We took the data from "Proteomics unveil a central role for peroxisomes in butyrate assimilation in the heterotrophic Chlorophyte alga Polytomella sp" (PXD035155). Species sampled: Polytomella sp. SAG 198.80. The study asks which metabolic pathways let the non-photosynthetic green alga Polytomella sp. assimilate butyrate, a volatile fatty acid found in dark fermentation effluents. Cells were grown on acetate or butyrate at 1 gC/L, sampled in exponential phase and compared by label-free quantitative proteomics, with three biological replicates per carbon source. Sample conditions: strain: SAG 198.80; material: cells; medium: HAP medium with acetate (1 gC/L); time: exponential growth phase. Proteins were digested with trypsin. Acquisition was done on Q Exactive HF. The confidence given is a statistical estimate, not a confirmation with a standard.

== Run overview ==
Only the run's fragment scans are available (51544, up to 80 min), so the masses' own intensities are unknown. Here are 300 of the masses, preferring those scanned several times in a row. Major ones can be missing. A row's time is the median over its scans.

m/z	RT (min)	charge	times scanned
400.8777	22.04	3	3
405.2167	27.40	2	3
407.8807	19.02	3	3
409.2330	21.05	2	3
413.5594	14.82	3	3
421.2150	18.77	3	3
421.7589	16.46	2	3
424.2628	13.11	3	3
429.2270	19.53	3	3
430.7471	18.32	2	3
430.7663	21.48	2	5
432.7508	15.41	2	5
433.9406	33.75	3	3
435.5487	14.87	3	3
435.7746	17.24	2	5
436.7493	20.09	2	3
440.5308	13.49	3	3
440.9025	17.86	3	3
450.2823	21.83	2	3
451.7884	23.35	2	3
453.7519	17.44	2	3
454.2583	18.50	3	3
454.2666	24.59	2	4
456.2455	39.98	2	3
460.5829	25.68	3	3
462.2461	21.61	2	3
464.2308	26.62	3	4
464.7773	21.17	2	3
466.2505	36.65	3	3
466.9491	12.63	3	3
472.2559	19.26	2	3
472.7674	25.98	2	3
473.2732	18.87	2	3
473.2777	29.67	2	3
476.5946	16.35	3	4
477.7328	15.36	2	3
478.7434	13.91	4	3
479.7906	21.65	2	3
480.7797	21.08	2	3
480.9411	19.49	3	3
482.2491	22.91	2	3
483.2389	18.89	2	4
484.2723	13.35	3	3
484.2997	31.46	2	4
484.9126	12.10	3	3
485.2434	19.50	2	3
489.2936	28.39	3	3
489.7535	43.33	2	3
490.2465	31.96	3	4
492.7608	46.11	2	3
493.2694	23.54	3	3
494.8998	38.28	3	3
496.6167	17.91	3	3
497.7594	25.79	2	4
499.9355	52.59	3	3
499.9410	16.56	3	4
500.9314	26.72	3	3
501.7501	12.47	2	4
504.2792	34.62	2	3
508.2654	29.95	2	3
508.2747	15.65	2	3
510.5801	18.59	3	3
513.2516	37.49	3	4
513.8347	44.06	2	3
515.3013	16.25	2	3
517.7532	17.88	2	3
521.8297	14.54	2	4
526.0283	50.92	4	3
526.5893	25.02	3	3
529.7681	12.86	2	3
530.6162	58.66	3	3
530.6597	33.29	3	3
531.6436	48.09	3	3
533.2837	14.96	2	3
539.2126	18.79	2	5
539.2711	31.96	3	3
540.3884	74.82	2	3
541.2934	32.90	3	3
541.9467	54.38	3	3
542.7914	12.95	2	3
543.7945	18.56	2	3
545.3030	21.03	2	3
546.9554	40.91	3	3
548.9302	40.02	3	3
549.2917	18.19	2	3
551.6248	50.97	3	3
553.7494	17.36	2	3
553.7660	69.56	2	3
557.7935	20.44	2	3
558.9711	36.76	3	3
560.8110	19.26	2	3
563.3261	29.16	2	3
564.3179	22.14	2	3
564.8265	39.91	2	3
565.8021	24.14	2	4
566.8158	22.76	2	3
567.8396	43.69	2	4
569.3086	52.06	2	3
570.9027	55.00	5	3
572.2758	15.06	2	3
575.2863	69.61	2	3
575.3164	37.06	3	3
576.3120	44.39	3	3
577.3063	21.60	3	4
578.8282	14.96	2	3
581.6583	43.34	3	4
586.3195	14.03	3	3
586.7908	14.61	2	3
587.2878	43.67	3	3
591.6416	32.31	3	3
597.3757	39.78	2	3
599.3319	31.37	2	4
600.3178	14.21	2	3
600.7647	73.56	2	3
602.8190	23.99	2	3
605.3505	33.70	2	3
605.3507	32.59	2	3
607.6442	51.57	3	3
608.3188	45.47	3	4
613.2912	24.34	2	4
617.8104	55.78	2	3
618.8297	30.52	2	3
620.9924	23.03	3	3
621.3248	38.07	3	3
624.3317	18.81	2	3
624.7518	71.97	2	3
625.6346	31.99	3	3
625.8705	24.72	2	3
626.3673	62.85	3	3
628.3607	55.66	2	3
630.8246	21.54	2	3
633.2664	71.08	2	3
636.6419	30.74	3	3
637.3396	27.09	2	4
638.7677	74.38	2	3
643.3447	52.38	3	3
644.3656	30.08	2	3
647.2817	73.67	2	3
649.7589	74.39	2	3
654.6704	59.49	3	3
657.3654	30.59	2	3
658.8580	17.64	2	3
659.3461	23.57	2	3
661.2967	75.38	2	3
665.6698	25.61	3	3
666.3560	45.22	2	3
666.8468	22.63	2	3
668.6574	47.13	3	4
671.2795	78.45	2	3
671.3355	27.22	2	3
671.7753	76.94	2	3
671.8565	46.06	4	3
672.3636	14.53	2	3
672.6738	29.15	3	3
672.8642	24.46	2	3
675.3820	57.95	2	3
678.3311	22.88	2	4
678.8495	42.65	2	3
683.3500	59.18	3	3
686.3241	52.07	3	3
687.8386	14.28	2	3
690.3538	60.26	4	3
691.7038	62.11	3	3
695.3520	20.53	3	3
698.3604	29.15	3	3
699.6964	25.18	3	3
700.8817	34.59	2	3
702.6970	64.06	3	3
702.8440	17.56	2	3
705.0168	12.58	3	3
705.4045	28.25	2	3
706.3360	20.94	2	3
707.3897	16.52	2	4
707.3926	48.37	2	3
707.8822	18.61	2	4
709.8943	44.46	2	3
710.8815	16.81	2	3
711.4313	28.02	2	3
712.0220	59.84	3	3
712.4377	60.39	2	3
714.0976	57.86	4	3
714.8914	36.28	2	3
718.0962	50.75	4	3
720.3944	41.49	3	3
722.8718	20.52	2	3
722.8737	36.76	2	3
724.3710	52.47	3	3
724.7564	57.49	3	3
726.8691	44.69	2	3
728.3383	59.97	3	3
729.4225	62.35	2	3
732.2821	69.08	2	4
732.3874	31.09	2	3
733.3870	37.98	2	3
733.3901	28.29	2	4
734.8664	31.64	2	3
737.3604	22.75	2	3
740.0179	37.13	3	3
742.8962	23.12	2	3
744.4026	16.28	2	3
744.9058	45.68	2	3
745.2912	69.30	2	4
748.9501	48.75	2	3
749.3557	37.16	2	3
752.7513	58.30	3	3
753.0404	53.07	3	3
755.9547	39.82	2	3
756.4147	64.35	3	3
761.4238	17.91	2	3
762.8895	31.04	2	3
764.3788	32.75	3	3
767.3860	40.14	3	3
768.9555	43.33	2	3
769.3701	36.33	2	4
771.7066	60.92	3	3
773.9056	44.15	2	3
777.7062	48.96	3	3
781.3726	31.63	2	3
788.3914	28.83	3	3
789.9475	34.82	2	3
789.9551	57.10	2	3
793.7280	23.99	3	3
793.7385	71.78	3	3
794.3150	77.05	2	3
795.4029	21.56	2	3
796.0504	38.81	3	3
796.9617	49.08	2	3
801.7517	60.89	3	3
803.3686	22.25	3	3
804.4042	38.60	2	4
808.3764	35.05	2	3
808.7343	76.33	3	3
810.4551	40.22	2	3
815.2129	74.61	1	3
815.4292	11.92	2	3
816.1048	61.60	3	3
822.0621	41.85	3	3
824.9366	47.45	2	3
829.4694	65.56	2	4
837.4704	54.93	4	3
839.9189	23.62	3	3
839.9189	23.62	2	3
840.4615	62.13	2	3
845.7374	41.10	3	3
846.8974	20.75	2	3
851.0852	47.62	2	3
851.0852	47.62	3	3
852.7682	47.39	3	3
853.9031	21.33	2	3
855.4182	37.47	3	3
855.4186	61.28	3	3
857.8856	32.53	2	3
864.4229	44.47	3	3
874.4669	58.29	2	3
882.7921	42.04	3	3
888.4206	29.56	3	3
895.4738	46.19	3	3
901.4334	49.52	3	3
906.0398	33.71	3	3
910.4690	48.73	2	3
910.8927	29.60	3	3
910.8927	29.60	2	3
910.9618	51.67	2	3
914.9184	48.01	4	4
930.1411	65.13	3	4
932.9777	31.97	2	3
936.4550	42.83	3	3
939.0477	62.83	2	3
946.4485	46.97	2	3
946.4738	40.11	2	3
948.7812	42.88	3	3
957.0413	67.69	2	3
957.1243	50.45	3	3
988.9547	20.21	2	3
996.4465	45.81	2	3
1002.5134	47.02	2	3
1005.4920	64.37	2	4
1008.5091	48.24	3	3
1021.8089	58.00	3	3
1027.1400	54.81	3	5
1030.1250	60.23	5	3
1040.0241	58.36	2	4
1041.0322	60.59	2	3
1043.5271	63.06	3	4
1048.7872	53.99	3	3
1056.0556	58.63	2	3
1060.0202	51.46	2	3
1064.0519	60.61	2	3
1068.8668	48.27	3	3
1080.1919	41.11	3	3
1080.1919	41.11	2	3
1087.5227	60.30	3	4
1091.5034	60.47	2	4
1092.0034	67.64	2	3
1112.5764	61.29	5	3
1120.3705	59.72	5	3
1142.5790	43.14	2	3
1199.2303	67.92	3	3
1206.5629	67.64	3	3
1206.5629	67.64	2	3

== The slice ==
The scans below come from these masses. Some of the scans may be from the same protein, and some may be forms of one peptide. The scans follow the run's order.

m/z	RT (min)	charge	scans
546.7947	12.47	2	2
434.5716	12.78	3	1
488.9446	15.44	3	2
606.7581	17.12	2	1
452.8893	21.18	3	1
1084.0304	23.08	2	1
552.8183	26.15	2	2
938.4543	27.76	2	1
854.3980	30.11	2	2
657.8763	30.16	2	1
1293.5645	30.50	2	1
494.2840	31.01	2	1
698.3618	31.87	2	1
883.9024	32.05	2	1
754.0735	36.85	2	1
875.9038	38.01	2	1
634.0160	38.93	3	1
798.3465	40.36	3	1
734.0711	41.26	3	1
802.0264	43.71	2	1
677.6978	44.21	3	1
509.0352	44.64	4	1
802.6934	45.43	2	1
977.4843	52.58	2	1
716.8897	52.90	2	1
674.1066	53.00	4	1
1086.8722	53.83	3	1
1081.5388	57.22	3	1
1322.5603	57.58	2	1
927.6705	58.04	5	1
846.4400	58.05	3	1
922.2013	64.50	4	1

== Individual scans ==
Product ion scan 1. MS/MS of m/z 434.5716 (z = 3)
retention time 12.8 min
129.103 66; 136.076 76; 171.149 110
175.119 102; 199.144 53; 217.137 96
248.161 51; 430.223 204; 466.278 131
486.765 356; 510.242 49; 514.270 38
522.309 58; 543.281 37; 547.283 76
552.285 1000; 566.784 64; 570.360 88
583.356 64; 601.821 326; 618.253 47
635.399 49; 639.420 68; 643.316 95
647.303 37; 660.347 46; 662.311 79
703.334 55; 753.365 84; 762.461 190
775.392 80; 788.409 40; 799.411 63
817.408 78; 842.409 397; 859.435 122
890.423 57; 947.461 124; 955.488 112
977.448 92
Peptide call: VVMLAQEEARR, 99%
From: Clp R domain-containing protein (PPAR00522_LOCUS14104, A0A7S0V3A7, Polytomella parva)
Marked peaks:
y1: 175.119
y5: 660.347
y6: 788.409
y7: 859.435
y7++: 430.223
y8++: 486.765
y9++: 552.285
y10++: 601.821
b2: 199.144
y4-NH3: 514.270
y5-NH3: 643.316
y7-NH3: 842.409
y8-NH3: 955.488
y9-H2O++: 543.281
a2: 171.149

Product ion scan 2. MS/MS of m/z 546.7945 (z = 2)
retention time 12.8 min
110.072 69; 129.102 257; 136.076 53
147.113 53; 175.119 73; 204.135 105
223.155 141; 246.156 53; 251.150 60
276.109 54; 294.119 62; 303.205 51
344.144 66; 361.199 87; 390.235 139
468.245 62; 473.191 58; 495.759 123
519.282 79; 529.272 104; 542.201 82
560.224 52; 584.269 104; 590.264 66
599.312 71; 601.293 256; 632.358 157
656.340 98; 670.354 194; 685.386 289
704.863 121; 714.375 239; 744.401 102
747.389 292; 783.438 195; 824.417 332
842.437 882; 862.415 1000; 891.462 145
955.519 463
Peptide call: HIQLPEEAR, 99%
From: Clp R domain-containing protein (PPAR00522_LOCUS14104, A0A7S0V3A7, Polytomella parva)
Marked peaks:
y1: 175.119
y2: 246.156
y5: 601.293
y6: 714.375
y7: 842.437
y8: 955.519
b2: 251.150
y5-NH3: 584.269
b3-H2O: 361.199
a2: 223.155
internal QLPE: 468.245
imm. H: 110.072

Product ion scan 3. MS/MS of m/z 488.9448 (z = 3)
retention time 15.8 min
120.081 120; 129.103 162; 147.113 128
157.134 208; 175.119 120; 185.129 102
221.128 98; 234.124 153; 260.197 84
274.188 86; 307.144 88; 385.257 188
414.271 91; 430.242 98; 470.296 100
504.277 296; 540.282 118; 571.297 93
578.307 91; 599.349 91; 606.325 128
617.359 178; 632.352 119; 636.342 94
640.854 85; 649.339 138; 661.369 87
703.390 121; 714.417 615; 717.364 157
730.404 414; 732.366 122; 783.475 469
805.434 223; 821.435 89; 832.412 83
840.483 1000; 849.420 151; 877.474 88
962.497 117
Peptide call: AIALQQHAAELATK, 70%
From: ABC1 atypical kinase-like domain-containing protein (PPAR00522_LOCUS17389, A0A7S0VAZ4, Polytomella parva), if the peptide is right
Marked peaks:
y1: 147.113
y6: 632.352
y7: 703.390
y12++: 640.854
b2: 185.129
y1-H2O: 129.103
y4-H2O: 414.271
y10-NH3++: 540.282
a2: 157.134

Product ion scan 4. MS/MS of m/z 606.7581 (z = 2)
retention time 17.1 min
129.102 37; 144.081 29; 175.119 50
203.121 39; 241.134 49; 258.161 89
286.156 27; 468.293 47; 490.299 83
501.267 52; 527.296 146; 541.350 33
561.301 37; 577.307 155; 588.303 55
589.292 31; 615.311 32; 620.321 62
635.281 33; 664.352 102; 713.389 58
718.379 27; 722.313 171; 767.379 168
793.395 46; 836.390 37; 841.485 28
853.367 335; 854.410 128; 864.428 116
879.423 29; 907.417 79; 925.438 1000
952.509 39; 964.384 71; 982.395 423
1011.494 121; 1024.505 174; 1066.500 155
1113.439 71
Peptide call: VMEMSMEEAR, 99%
From: Clp R domain-containing protein (PPAR00522_LOCUS14104, A0A7S0V3A7, Polytomella parva)
Marked peaks:
y1: 175.119
y5: 635.281
y6: 722.313
y8: 982.395
y9: 1113.439
y8-H2O: 964.384
a2: 203.121

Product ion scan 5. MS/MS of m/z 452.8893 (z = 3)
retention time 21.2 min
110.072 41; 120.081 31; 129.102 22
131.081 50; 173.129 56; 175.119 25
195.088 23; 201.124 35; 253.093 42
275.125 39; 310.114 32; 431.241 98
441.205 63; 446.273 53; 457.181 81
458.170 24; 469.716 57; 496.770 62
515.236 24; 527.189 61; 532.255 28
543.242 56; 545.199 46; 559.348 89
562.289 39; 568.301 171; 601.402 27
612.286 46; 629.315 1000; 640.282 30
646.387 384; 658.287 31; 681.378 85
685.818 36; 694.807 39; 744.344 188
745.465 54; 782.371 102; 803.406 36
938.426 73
Peptide call: SAIFGHDPNWGR, 99%
From: Arginine biosynthesis protein (A6XGV5, Polytomella parva)
Marked peaks:
y1: 175.119
y5: 629.315
y6: 744.344
y7++: 441.205
y8: 938.426
y8++: 469.716
y4-NH3: 515.236
y5-NH3: 612.286
a2: 131.081
internal GH: 195.088
internal HD: 253.093
internal GHD: 310.114
internal FGHD: 457.181
imm. H: 110.072
imm. F: 120.081

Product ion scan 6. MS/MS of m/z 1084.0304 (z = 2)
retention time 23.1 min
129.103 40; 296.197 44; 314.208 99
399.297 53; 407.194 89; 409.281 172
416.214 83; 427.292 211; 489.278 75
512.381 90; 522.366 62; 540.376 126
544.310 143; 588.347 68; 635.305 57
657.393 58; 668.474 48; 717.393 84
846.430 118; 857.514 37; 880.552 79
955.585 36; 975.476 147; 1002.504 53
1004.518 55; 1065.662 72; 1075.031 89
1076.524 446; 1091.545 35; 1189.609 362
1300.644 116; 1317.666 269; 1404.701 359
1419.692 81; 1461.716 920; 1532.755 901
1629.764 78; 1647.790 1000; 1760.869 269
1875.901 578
Peptide call: YKDIDAGSQLTEEEVSVAGR, 99%
From: Lysine--tRNA ligase (PPAR00522_LOCUS17326, A0A7S0YMZ5, Polytomella parva)
Marked peaks:
y5: 489.278
y6: 588.347
y7: 717.393
y8: 846.430
y9: 975.476
y10: 1076.524
y11: 1189.609
y12: 1317.666
y13: 1404.701
y14: 1461.716
y15: 1532.755
y16: 1647.790
y17: 1760.869
y18: 1875.901
y19++: 1002.504
b3: 407.194
b5: 635.305
b10: 1091.545
y12-NH3: 1300.644
y16-H2O: 1629.764
p-H2O++: 1075.031

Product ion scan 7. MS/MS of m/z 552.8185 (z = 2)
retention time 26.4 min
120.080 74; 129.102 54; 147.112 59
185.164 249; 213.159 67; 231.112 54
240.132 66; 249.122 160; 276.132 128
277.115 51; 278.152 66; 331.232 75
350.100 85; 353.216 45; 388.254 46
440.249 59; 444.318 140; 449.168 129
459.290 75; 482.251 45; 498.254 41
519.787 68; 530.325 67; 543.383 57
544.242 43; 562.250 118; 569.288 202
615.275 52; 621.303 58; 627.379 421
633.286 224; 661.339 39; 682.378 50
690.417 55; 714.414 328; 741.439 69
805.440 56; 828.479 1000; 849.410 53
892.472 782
Peptide call: LVSDM[+15.9949]VLAIK, 99%
From: Lysine--tRNA ligase (PPAR00522_LOCUS17326, A0A7S0YMZ5, Polytomella parva)
Marked peaks:
y1: 147.112
y3: 331.232
y4: 444.318
y5: 543.383
y6: 690.417
y7: 805.440
y8: 892.472
b2: 213.159
b5: 562.250
y1-H2O: 129.102
y8-CH4SO: 828.479
b5-CH4SO: 498.254
b5-H2O: 544.242
a2: 185.164
internal SDM[+15.9949]: 350.100
internal VSDM[+15.9949]: 449.168

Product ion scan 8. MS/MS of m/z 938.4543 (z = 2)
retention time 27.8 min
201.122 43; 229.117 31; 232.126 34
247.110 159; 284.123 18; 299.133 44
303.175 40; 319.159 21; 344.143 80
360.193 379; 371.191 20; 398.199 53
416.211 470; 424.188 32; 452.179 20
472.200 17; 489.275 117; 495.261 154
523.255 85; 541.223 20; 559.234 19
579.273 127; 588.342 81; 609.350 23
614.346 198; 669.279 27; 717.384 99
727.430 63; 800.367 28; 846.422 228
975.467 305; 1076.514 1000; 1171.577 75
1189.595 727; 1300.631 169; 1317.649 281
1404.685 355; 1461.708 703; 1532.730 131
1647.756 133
Against scan 6, the neutral mass is about 291.15 Da lighter. The peaks in common include scan 6's y9, y10, y11, y12, y13, y14, y15 and y16.
Peptide call: DIDAGSQLTEEEVSVAGR, 99%
From: Lysine--tRNA ligase (PPAR00522_LOCUS17326, A0A7S0YMZ5, Polytomella parva)
Marked peaks:
y3: 303.175
y5: 489.275
y6: 588.342
y7: 717.384
y8: 846.422
y9: 975.467
y10: 1076.514
y11: 1189.595
y12: 1317.649
y13: 1404.685
y14: 1461.708
y15: 1532.730
y16: 1647.756
b2: 229.117
b3: 344.143
b5: 472.200
b6: 559.234
b8: 800.367
y11-H2O: 1171.577
y12-NH3: 1300.631
b6-H2O: 541.223
b7-H2O: 669.279
a2: 201.122

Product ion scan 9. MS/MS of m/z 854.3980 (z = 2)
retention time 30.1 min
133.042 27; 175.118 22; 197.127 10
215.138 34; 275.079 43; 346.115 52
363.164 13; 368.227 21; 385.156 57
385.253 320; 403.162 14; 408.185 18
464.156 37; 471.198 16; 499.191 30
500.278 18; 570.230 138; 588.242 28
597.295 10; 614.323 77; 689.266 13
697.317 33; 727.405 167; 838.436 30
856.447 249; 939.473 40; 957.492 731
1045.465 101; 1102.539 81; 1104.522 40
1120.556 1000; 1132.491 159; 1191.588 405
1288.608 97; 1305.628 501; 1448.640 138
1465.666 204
Peptide call: ELC[+57.0215]NAYTELNDPIR, 99%
From: Lysine--tRNA ligase (PPAR00522_LOCUS17326, A0A7S0YMZ5, Polytomella parva)
Marked peaks:
y1: 175.118
y3: 385.253
y4: 500.278
y5: 614.323
y6: 727.405
y7: 856.447
y8: 957.492
y9: 1120.556
y10: 1191.588
y11: 1305.628
y12: 1465.666
b3: 403.162
b5: 588.242
y3-NH3: 368.227
y5-NH3: 597.295
y7-H2O: 838.436
y9-H2O: 1102.539
y11-NH3: 1288.608
y12-NH3: 1448.640
b4-H2O: 499.191
b5-H2O: 570.230
a2: 215.138
internal C[+57.0215]N: 275.079
internal C[+57.0215]NA: 346.115
imm. C(cam): 133.042

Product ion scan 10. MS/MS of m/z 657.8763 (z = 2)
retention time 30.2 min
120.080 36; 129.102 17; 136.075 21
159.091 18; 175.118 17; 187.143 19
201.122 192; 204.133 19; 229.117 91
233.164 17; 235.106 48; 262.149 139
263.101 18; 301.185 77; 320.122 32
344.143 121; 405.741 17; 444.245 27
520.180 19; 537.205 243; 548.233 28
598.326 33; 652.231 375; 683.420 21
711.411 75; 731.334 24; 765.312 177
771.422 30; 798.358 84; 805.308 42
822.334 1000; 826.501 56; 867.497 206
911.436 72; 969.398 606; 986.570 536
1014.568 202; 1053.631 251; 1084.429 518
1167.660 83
Peptide call: RGDIVGIVGFPGK, 90%
From: Lysine--tRNA ligase (PPAR00522_LOCUS17326, A0A7S0YMZ5, Polytomella parva)
Marked peaks:
y2: 204.133
y3: 301.185
b6: 598.326
b7: 711.411
b8++: 405.741
b9: 867.497
b10: 1014.568
y1-H2O: 129.102
a7: 683.420
a10: 986.570
imm. F: 120.080

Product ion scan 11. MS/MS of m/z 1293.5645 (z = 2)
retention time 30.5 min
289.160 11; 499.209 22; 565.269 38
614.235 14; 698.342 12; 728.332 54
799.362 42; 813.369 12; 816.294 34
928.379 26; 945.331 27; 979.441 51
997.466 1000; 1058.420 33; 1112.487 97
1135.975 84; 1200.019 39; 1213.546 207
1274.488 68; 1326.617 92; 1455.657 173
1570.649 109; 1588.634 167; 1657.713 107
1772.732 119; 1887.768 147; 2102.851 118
Peptide call: ADKPASQDDSDEITDPTAYFENR with an M+1 precursor, 99%
From: Lysine--tRNA ligase (PPAR00522_LOCUS17326, A0A7S0YMZ5, Polytomella parva)
Marked peaks:
y2: 289.160
y4: 565.269
y5: 728.332
y6: 799.362
y8: 997.466
y9: 1112.487
y10: 1213.546
y11: 1326.617
y12: 1455.657
y14: 1657.713
y15: 1772.732
y16: 1887.768
y18: 2102.851
y20++: 1135.975
y21++: 1200.019
b7: 698.342
b8: 813.369
b9: 928.379
b15: 1588.634
y8-H2O: 979.441
b15-H2O: 1570.649
internal PASQD: 499.209
internal PASQDD: 614.235

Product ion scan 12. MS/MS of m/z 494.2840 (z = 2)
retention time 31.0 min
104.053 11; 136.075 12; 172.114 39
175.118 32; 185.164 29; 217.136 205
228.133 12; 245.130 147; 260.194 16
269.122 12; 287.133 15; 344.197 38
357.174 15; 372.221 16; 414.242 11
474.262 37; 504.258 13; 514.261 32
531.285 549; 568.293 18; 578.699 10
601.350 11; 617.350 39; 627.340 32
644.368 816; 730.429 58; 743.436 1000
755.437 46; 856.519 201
Peptide call: MLVIGGLER, 99%
From: Lysine--tRNA ligase (PPAR00522_LOCUS17326, A0A7S0YMZ5, Polytomella parva)
Marked peaks:
y1: 175.118
y4: 474.262
y5: 531.285
y6: 644.368
y7: 743.436
y7++: 372.221
y8: 856.519
b2: 245.130
b3: 344.197
y2-NH3: 287.133
y5-NH3: 514.261
y6-NH3: 627.340
a2: 217.136
internal IGG: 228.133
internal GGLE: 357.174
imm. M: 104.053

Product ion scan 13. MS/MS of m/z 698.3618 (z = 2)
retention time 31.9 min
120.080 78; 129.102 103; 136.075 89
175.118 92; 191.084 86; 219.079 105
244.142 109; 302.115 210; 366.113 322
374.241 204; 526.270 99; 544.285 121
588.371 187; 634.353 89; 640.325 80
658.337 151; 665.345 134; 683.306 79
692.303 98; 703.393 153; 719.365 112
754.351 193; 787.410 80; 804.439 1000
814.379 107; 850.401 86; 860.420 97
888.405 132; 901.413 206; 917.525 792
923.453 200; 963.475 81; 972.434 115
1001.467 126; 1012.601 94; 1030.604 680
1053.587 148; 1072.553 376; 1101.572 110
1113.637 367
Peptide call: M[+15.9949]AM[+15.9949]LLTDTINIK, 99%
From: Lysine--tRNA ligase (PPAR00522_LOCUS17326, A0A7S0YMZ5, Polytomella parva)
Marked peaks:
y3: 374.241
y5: 588.371
y6: 703.393
y7: 804.439
y8: 917.525
y9: 1030.604
b2: 219.079
b3: 366.113
y1-H2O: 129.102
y7-NH3: 787.410
y9-H2O: 1012.601
b3-CH4SO: 302.115
a2: 191.084

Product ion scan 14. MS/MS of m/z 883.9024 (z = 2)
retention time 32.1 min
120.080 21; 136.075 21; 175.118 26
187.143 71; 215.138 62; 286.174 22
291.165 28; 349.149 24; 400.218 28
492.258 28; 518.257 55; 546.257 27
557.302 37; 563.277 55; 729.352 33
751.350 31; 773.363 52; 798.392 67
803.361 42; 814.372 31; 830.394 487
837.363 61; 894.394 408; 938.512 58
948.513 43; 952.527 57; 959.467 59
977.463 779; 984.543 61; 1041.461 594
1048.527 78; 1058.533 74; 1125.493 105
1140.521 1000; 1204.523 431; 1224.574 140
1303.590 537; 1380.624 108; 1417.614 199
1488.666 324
Peptide call: TLANYYFGSEEAM[+15.9949]VR, 99%
From: Clp R domain-containing protein (PPAR00522_LOCUS14104, A0A7S0V3A7, Polytomella parva)
Marked peaks:
y1: 175.118
y4: 492.258
y8: 894.394
y9: 1041.461
y10: 1204.523
b2: 215.138
b3: 286.174
b4: 400.218
b5: 563.277
y5-CH4SO: 557.302
y8-CH4SO: 830.394
y9-CH4SO: 977.463
y10-CH4SO: 1140.521
y11-CH4SO: 1303.590
y13-CH4SO: 1488.666
b5-NH3: 546.257
a2: 187.143
internal ANY: 349.149
imm. F: 120.080
imm. Y: 136.075

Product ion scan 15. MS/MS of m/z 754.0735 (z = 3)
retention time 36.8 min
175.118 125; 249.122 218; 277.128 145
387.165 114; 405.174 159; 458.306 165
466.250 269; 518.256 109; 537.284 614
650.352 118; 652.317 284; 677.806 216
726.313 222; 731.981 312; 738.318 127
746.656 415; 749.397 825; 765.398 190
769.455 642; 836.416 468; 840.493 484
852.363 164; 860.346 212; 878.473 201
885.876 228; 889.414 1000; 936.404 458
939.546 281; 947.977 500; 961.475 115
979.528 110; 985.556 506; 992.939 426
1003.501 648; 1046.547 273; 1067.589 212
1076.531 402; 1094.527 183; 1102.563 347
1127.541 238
Peptide call: LASHQLVEESVQVAPVDGILR, 90%
From: Exoribonuclease Xrn1 D2/D3 domain-containing protein (PPAR00522_LOCUS7826, A0A7S0UTZ0, Polytomella parva)
Marked peaks:
y1: 175.118
y4: 458.306
y7: 769.455
y8: 840.493
y9: 939.546
b5: 537.284
b6: 650.352
b8: 878.473
b10: 1094.527
b10-H2O: 1076.531

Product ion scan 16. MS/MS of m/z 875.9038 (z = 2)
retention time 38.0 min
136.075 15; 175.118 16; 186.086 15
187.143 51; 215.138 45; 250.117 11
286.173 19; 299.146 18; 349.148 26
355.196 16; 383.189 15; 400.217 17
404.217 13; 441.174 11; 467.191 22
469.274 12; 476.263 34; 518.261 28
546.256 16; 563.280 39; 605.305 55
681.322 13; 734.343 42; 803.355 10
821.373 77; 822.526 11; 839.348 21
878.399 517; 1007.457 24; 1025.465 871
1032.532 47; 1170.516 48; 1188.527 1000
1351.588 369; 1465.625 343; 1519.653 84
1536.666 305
Compared with scan 14, the neutral mass is about 16.00 Da lighter. The peaks in common include that scan's b2, b3, b4, b5 and y1. Shifted by that mass: that scan's y4 to 476.263, y8 to 878.399, y9 to 1025.465, y10 to 1188.527.
Peptide call: TLANYYFGSEEAMVR, 99%
From: Clp R domain-containing protein (PPAR00522_LOCUS14104, A0A7S0V3A7, Polytomella parva)
Marked peaks:
y1: 175.118
y4: 476.263
y5: 605.305
y6: 734.343
y7: 821.373
y8: 878.399
y9: 1025.465
y10: 1188.527
y11: 1351.588
y12: 1465.625
y13: 1536.666
b2: 215.138
b3: 286.173
b4: 400.217
b5: 563.280
y9-H2O: 1007.457
y10-H2O: 1170.516
y13-NH3: 1519.653
b4-NH3: 383.189
b5-NH3: 546.256
a2: 187.143
internal AN: 186.086
internal ANY: 349.148
internal NYY: 441.174
imm. Y: 136.075

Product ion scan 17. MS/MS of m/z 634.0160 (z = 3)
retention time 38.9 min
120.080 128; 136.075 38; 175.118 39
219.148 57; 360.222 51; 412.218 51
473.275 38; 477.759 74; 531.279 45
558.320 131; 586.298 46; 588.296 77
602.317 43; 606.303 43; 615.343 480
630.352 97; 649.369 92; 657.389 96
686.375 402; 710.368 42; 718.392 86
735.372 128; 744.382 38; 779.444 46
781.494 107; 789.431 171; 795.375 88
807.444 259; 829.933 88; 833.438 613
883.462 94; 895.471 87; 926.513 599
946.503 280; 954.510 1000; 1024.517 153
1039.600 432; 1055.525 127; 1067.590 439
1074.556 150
Peptide call: APNRPIASFIFAGPTGVGK, 90%
From: Clp R domain-containing protein (PPAR00522_LOCUS14104, A0A7S0V3A7, Polytomella parva)
Marked peaks:
y4: 360.222
y6: 558.320
y7: 615.343
y8: 686.375
y9: 833.438
b6: 649.369
b8: 807.444
b9: 954.510
b9++: 477.759
b10: 1067.590
b8-H2O: 789.431
a8: 779.444
a9: 926.513
a10: 1039.600
internal PTGVG: 412.218
imm. F: 120.080

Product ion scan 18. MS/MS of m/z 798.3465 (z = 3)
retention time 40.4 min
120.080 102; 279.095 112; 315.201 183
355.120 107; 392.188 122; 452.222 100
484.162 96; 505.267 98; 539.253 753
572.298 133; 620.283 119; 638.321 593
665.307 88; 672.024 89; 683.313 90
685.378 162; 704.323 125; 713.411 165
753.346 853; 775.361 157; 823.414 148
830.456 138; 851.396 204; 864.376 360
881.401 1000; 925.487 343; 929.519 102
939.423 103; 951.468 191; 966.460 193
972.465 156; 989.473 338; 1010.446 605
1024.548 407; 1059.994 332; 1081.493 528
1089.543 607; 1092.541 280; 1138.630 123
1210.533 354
Peptide call: SMGFFLQQDEEAEQDVSYNR, 99%
From: Clp R domain-containing protein (PPAR00522_LOCUS14104, A0A7S0V3A7, Polytomella parva)
Marked peaks:
y3: 452.222
y4: 539.253
y5: 638.321
y6: 753.346
y7: 881.401
y8: 1010.446
y9: 1081.493
y10: 1210.533
b6: 683.313
b8: 939.423
y7-NH3: 864.376
b6-H2O: 665.307
imm. F: 120.080

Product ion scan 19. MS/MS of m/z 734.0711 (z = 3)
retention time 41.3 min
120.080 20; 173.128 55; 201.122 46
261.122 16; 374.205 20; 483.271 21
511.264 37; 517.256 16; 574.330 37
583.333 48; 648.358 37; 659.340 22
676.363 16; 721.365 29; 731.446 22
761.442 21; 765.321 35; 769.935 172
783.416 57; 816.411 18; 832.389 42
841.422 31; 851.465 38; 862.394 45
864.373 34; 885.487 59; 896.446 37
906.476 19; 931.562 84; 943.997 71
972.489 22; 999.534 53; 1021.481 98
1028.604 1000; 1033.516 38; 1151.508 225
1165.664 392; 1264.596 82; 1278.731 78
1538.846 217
Peptide call: TVLANYPYIHPAVITSIATR, 99%
From: Exoribonuclease Xrn1 D2/D3 domain-containing protein (PPAR00522_LOCUS7826, A0A7S0UTZ0, Polytomella parva)
Marked peaks:
y6: 648.358
y7: 761.442
y9: 931.562
y10: 1028.604
y11: 1165.664
y11++: 583.333
y12: 1278.731
y14: 1538.846
y14++: 769.935
y15++: 851.465
y17++: 943.997
b2: 201.122
y11-H2O++: 574.330
a2: 173.128
internal YP: 261.122
internal PYI: 374.205
internal PYIH: 511.264

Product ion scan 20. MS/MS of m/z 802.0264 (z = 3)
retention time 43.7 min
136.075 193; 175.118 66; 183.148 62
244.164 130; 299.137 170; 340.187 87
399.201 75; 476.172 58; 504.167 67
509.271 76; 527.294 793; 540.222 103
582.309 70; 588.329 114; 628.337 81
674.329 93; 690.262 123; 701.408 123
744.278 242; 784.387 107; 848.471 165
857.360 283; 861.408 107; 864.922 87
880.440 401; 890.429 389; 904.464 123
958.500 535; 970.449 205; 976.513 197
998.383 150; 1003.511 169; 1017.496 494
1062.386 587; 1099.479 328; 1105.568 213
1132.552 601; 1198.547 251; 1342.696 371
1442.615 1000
Peptide call: YHANGM[+15.9949]DQEPIEIDFTPPWK, 90%
From: Lysine--tRNA ligase (PPAR00522_LOCUS17326, A0A7S0YMZ5, Polytomella parva)
Marked peaks:
y4: 527.294
y5: 628.337
y7: 890.429
y8: 1003.511
y9: 1132.552
y11: 1342.696
b6: 690.262
b9: 1062.386
b9-CH4SO: 998.383
imm. Y: 136.075

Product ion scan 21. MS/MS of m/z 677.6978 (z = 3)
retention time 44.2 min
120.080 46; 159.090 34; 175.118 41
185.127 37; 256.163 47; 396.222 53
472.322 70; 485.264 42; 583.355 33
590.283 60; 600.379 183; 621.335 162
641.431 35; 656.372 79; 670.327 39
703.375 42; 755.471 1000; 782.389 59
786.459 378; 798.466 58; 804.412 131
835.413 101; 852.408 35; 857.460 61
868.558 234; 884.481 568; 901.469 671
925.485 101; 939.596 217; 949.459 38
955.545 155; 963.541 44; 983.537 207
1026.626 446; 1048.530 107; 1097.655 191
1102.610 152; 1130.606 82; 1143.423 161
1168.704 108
Peptide call: SRDIALVEVFPTLTGQER, 90%
From: Exoribonuclease Xrn1 D2/D3 domain-containing protein (PPAR00522_LOCUS7826, A0A7S0UTZ0, Polytomella parva)
Marked peaks:
y1: 175.118
y5: 590.283
y6: 703.375
y7: 804.412
y8: 901.469
y9: 1048.530
b6: 656.372
b8: 884.481
b9: 983.537
b10: 1130.606
y17-H2O++: 963.541
a9: 955.545
a10: 1102.610
imm. F: 120.080

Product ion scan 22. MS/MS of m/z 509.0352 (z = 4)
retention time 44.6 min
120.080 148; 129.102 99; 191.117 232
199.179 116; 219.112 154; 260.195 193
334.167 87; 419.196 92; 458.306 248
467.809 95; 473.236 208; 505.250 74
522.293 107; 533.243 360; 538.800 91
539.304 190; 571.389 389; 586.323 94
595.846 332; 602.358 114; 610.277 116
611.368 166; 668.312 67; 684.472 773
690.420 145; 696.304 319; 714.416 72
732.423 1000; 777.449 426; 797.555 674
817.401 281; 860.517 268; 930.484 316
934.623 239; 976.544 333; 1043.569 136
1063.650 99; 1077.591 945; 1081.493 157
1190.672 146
Peptide call: QLGHNYVGTEHLLLGLLR, 90%
From: Clp R domain-containing protein (PPAR00522_LOCUS14104, A0A7S0V3A7, Polytomella parva)
Marked peaks:
y4: 458.306
y5: 571.389
y6: 684.472
y7: 797.555
y8: 934.623
y8++: 467.809
y9: 1063.650
y11++: 611.368
y11-H2O++: 602.358
b4-NH3: 419.196
b5-NH3: 533.243
b6-NH3: 696.304
b10-H2O: 1081.493
b11-NH3++: 610.277

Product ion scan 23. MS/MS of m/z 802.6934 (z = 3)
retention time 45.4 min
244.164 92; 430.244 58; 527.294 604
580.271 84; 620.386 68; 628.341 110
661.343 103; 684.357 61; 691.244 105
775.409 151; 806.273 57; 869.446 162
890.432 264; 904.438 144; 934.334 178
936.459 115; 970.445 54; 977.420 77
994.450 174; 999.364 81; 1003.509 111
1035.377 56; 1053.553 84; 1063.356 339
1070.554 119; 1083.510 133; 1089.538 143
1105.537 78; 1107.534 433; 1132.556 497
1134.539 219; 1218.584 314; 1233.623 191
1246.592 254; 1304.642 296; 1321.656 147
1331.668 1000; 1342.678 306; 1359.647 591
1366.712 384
Peptide call: YHAN[+0.9840]GM[+15.9949]DQEPIEIDFTPPWK with an M+1 precursor, 90%
From: Lysine--tRNA ligase (PPAR00522_LOCUS17326, A0A7S0YMZ5, Polytomella parva)
Marked peaks:
y3: 430.244
y4: 527.294
y5: 628.341
y6: 775.409
y7: 890.432
y8: 1003.509
y9: 1132.556
y11: 1342.678
b6: 691.244
b7: 806.273
b8: 934.334

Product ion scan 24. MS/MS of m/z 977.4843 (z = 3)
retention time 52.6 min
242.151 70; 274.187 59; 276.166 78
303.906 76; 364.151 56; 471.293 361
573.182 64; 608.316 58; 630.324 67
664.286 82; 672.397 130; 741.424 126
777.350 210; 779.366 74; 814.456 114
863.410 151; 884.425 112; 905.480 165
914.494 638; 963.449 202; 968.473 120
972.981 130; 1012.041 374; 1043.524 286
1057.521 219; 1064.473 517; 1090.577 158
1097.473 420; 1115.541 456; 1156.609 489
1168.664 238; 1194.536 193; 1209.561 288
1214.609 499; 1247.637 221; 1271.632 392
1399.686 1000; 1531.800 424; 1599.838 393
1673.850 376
Peptide call: LQSFEWDPIAAASIGQVHC[+57.0215]ATLLDGTK with an M+2 precursor, 55%
From: ABC1 atypical kinase-like domain-containing protein (PPAR00522_LOCUS17389, A0A7S0VAZ4, Polytomella parva), if the peptide is right
Marked peaks:
y10: 1115.541
y11: 1214.609
y13: 1399.686
y15: 1599.838
y20++: 1012.041
b2: 242.151
internal SFE: 364.151

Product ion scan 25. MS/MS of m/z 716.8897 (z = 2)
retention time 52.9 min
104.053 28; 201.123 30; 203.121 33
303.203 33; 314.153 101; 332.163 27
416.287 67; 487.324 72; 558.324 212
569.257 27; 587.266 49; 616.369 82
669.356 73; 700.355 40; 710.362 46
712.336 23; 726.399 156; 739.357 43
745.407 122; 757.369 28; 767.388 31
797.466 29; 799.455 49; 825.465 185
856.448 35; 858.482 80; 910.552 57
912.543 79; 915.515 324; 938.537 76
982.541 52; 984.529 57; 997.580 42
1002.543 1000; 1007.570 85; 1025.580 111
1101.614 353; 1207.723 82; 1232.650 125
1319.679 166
Peptide call: ISMVSGLEEALGVK, 99%
From: Lysine--tRNA ligase (PPAR00522_LOCUS17326, A0A7S0YMZ5, Polytomella parva)
Marked peaks:
y3: 303.203
y4: 416.287
y5: 487.324
y6: 616.369
y7: 745.407
y9: 915.515
y10: 1002.543
y11: 1101.614
y12: 1232.650
y13: 1319.679
b2: 201.123
b3: 332.163
y10-H2O: 984.529
b3-H2O: 314.153
imm. M: 104.053

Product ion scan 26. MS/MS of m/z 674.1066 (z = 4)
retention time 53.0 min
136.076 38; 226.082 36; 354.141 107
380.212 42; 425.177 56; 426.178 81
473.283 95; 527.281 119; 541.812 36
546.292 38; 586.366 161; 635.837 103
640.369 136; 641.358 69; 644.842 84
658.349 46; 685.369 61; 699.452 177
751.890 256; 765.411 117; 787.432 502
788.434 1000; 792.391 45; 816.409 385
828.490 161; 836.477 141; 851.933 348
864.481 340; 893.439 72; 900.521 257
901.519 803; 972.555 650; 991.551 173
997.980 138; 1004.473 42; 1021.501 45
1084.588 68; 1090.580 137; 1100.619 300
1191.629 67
Peptide call: RFQPVHVPEPTVDEAYEILQGLR, 99%
From: Clp R domain-containing protein (PPAR00522_LOCUS14104, A0A7S0V3A7, Polytomella parva)
Marked peaks:
y4: 473.283
y5: 586.366
y6: 699.452
y7: 828.490
y8: 991.551
y10: 1191.629
b6: 765.411
b7: 864.481
b9: 1090.580
b11++: 644.842
b13++: 751.890
b14++: 816.409
b15++: 851.933
b17++: 997.980
b11-H2O++: 635.837
b12-H2O++: 685.369
imm. Y: 136.076

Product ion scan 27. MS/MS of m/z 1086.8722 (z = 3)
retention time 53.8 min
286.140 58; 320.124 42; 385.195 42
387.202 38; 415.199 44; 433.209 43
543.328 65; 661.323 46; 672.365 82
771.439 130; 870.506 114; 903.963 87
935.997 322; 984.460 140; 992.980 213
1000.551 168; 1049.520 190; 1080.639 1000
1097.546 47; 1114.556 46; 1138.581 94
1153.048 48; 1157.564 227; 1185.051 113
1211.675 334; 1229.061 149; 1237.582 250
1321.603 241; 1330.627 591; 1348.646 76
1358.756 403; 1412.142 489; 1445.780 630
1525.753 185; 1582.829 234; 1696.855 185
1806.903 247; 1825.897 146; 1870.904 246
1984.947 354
Peptide call: LVGDFLEVQC[+57.0215]INPTFIC[+57.0215]DHPQLM[+15.9949]SPLAK, 60%
From: Lysine--tRNA ligase (PPAR00522_LOCUS17326, A0A7S0YMZ5, Polytomella parva), if the peptide is right
Marked peaks:
y9: 1000.551
y13: 1525.753
y16: 1870.904
y17: 1984.947
y17++: 992.980
y18++: 1049.520
y16-CH4SO: 1806.903
y17-NH3++: 984.460
y20-NH3++: 1185.051
Probably co-isolated: EGVFYGQC[+57.0215]SEIC[+57.0215]GANHSFMPIVVEAISPR/3 at m/z 1085.51, with b3 286.140, b4 433.209, y6 672.365, y8 870.506, y10 1080.639, y11 1211.675, y13 1445.780, y14 1582.829

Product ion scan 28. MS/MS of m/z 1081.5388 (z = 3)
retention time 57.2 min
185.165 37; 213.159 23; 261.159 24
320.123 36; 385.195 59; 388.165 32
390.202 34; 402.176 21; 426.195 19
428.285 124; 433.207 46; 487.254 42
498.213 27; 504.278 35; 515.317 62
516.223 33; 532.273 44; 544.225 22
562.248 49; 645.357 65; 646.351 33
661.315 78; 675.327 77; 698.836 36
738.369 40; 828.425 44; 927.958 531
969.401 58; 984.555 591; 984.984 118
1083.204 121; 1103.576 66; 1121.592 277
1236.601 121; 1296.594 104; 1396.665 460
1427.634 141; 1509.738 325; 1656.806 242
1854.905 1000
Peptide call: LVGDFLEVQC[+57.0215]INPTFIC[+57.0215]DHPQLMSPLAK, 90%
From: Lysine--tRNA ligase (PPAR00522_LOCUS17326, A0A7S0YMZ5, Polytomella parva)
Marked peaks:
y4: 428.285
y5: 515.317
y6: 646.351
y9: 984.555
y10: 1121.592
y12: 1396.665
y12++: 698.836
y13: 1509.738
y14: 1656.806
y16: 1854.905
y16++: 927.958
y17++: 984.984
b2: 213.159
b5: 532.273
b6: 645.357
a2: 185.165
a5: 504.278
internal FL: 261.159
internal GDF: 320.123
internal VQC[+57.0215]: 388.165
internal FLE: 390.202
internal QC[+57.0215]I: 402.176
internal GDFL: 433.207
internal QC[+57.0215]IN: 516.223

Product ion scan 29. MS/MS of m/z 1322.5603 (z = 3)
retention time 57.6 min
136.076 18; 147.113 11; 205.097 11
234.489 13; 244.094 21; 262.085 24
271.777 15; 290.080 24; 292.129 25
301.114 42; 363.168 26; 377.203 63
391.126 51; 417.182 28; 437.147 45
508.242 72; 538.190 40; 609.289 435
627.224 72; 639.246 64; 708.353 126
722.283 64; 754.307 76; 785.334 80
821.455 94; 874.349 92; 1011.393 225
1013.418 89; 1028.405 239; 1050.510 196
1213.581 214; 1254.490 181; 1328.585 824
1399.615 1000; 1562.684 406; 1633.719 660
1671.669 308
Peptide call: NEGIDM[+15.9949]THNPEFTTC[+57.0215]EFYQAYADYNDLVTMTEK with an M+2 precursor, 95%
From: Lysine--tRNA ligase (PPAR00522_LOCUS17326, A0A7S0YMZ5, Polytomella parva)
Marked peaks:
y1: 147.113
y3: 377.203
y4: 508.242
y5: 609.289
y6: 708.353
y7: 821.455
y9: 1050.510
y10: 1213.581
y11: 1328.585
y12: 1399.615
y13: 1562.684
y14: 1633.719
b2: 244.094
b3: 301.114
b9: 1028.405
b11: 1254.490
b9-NH3: 1011.393
internal TC[+57.0215]: 262.085
internal C[+57.0215]E: 290.080
internal YQ: 292.129
internal YQA: 363.168
internal TC[+57.0215]E: 391.126
internal C[+57.0215]EF: 437.147
imm. Y: 136.076

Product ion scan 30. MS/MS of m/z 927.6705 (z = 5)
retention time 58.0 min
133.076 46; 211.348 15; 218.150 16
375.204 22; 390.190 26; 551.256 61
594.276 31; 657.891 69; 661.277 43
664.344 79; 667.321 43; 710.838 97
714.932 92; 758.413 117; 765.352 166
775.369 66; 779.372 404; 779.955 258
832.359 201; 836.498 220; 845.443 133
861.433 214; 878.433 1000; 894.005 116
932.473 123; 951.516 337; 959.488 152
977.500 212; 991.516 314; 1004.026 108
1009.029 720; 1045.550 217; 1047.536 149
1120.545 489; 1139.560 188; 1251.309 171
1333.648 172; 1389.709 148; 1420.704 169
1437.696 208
Peptide call: unassigned

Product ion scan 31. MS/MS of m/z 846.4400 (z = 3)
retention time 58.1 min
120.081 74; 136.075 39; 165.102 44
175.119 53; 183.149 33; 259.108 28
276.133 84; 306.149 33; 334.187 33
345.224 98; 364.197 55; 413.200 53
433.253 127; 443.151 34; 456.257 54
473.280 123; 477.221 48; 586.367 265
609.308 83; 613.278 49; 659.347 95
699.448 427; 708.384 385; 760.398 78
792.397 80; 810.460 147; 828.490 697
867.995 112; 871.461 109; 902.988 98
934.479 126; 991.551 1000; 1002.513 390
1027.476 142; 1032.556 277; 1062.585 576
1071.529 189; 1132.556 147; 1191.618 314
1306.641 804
Relative to scan 26, the neutral mass is about 156.10 Da lighter. The peaks in common include that scan's y4, y5, y6, y7, y8 and y10. Shifted by that mass: scan 26's b6 to 609.308 (b5 here), b7 to 708.384 (b6 here), b9 to 934.479 (b8 here).
Peptide call: FQPVHVPEPTVDEAYEILQGLR, 99%
From: Clp R domain-containing protein (PPAR00522_LOCUS14104, A0A7S0V3A7, Polytomella parva)
Marked peaks:
y1: 175.119
y3: 345.224
y4: 473.280
y5: 586.367
y6: 699.448
y7: 828.490
y8: 991.551
y9: 1062.585
y10: 1191.618
y11: 1306.641
b2: 276.133
b5: 609.308
b6: 708.384
b8: 934.479
b10: 1132.556
y4-NH3: 456.257
b2-NH3: 259.108
internal PVH: 334.187
internal PTVD: 413.200
internal PVHV: 433.253
internal PTVDEA: 613.278
internal PVHVPE: 659.347
imm. F: 120.081
imm. Y: 136.075

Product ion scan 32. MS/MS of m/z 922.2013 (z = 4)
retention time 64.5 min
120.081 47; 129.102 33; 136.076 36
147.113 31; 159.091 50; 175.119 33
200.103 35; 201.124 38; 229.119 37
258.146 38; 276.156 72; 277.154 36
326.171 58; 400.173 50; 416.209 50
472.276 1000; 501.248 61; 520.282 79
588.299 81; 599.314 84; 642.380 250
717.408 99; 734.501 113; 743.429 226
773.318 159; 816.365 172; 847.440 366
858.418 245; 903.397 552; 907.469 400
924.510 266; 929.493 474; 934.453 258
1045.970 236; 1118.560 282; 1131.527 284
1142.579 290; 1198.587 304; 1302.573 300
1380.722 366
Peptide call: EASKAEAESVEGGGPC[+57.0215]VTEADIASIVAQWTGIPVEK, 90%
From: Clp R domain-containing protein (PPAR00522_LOCUS14104, A0A7S0V3A7, Polytomella parva)
Marked peaks:
y1: 147.113
y2: 276.156
y4: 472.276
y6: 642.380
y7: 743.429
y8: 929.493
b4: 416.209
b8: 816.365
b9: 903.397
b11: 1131.527
b14: 1302.573
y1-H2O: 129.102
y2-H2O: 258.146
y9-H2O++: 520.282
b8-NH3++: 400.173
internal AQ: 200.103
internal VT: 201.124
internal VE: 229.119
internal PVE: 326.171
imm. W: 159.091

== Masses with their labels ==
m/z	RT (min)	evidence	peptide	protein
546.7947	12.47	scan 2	HIQLPEEAR	Clp R domain-containing protein (A0A7S0V3A7)
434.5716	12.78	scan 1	VVMLAQEEARR	Clp R domain-containing protein (A0A7S0V3A7)
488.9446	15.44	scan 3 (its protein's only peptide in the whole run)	AIALQQHAAELATK (uncertain)	ABC1 atypical kinase-like domain-containing protein (A0A7S0VAZ4), if the peptide is right (rests on one peptide)
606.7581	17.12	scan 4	VMEMSMEEAR	Clp R domain-containing protein (A0A7S0V3A7)
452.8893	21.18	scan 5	SAIFGHDPNWGR	Arginine biosynthesis protein (A6XGV5)
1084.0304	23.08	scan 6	YKDIDAGSQLTEEEVSVAGR	Lysine--tRNA ligase (A0A7S0YMZ5)
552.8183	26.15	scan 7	LVSDM[+15.9949]VLAIK	Lysine--tRNA ligase (A0A7S0YMZ5)
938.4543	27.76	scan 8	DIDAGSQLTEEEVSVAGR	Lysine--tRNA ligase (A0A7S0YMZ5)
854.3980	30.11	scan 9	ELC[+57.0215]NAYTELNDPIR	Lysine--tRNA ligase (A0A7S0YMZ5)
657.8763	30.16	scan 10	RGDIVGIVGFPGK	Lysine--tRNA ligase (A0A7S0YMZ5)
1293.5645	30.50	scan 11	ADKPASQDDSDEITDPTAYFENR with an M+1 precursor	Lysine--tRNA ligase (A0A7S0YMZ5)
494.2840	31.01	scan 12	MLVIGGLER	Lysine--tRNA ligase (A0A7S0YMZ5)
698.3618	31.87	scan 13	M[+15.9949]AM[+15.9949]LLTDTINIK	Lysine--tRNA ligase (A0A7S0YMZ5)
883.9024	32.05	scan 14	TLANYYFGSEEAM[+15.9949]VR	Clp R domain-containing protein (A0A7S0V3A7)
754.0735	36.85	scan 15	LASHQLVEESVQVAPVDGILR	Exoribonuclease Xrn1 D2/D3 domain-containing protein (A0A7S0UTZ0)
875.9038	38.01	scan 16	TLANYYFGSEEAMVR	Clp R domain-containing protein (A0A7S0V3A7)
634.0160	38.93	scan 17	APNRPIASFIFAGPTGVGK	Clp R domain-containing protein (A0A7S0V3A7)
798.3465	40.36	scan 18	SMGFFLQQDEEAEQDVSYNR	Clp R domain-containing protein (A0A7S0V3A7)
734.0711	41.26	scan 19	TVLANYPYIHPAVITSIATR	Exoribonuclease Xrn1 D2/D3 domain-containing protein (A0A7S0UTZ0)
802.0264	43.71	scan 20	YHANGM[+15.9949]DQEPIEIDFTPPWK	Lysine--tRNA ligase (A0A7S0YMZ5)
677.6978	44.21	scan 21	SRDIALVEVFPTLTGQER	Exoribonuclease Xrn1 D2/D3 domain-containing protein (A0A7S0UTZ0)
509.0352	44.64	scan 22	QLGHNYVGTEHLLLGLLR	Clp R domain-containing protein (A0A7S0V3A7)
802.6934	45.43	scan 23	YHAN[+0.9840]GM[+15.9949]DQEPIEIDFTPPWK with an M+1 precursor	Lysine--tRNA ligase (A0A7S0YMZ5)
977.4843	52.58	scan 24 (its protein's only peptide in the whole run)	LQSFEWDPIAAASIGQVHC[+57.0215]ATLLDGTK with an M+2 precursor (uncertain)	ABC1 atypical kinase-like domain-containing protein (A0A7S0VAZ4), if the peptide is right (rests on one peptide)
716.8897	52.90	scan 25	ISMVSGLEEALGVK	Lysine--tRNA ligase (A0A7S0YMZ5)
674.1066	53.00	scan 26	RFQPVHVPEPTVDEAYEILQGLR	Clp R domain-containing protein (A0A7S0V3A7)
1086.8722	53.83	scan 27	LVGDFLEVQC[+57.0215]INPTFIC[+57.0215]DHPQLM[+15.9949]SPLAK (uncertain)	Lysine--tRNA ligase (A0A7S0YMZ5), if the peptide is right
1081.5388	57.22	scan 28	LVGDFLEVQC[+57.0215]INPTFIC[+57.0215]DHPQLMSPLAK	Lysine--tRNA ligase (A0A7S0YMZ5)
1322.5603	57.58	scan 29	NEGIDM[+15.9949]THNPEFTTC[+57.0215]EFYQAYADYNDLVTMTEK with an M+2 precursor	Lysine--tRNA ligase (A0A7S0YMZ5)
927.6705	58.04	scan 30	unlabelled	-
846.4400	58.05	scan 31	FQPVHVPEPTVDEAYEILQGLR	Clp R domain-containing protein (A0A7S0V3A7)
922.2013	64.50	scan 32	EASKAEAESVEGGGPC[+57.0215]VTEADIASIVAQWTGIPVEK	Clp R domain-containing protein (A0A7S0V3A7)

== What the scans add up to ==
- Scans 1, 2, 4, 14, 16, 17, 18, 22, 26, 31 and 32: 10 peptides of Clp R domain-containing protein (PPAR00522_LOCUS14104, A0A7S0V3A7, Polytomella parva). These scans cover residues 39-49, 114-141, 369-391, 442-450, 498-533, 576-594, 600-614 and 714-733 of its 872 residues.
- Scans 6, 7, 8, 9, 10, 11, 12, 13, 20, 23, 25, 28 and 29: 12 peptides of Lysine--tRNA ligase (PPAR00522_LOCUS17326, A0A7S0YMZ5, Polytomella parva). These scans cover residues 116-138, 170-189, 237-249, 365-373, 383-425, 432-451, 453-466, 504-531, 551-564 and 611-622 of its 633 residues. Scan 27 may belong here too.
- Scans 15, 19 and 21: 3 peptides of Exoribonuclease Xrn1 D2/D3 domain-containing protein (PPAR00522_LOCUS7826, A0A7S0UTZ0, Polytomella parva). These scans cover residues 77-96, 546-563 and 580-600 of its 1443 residues.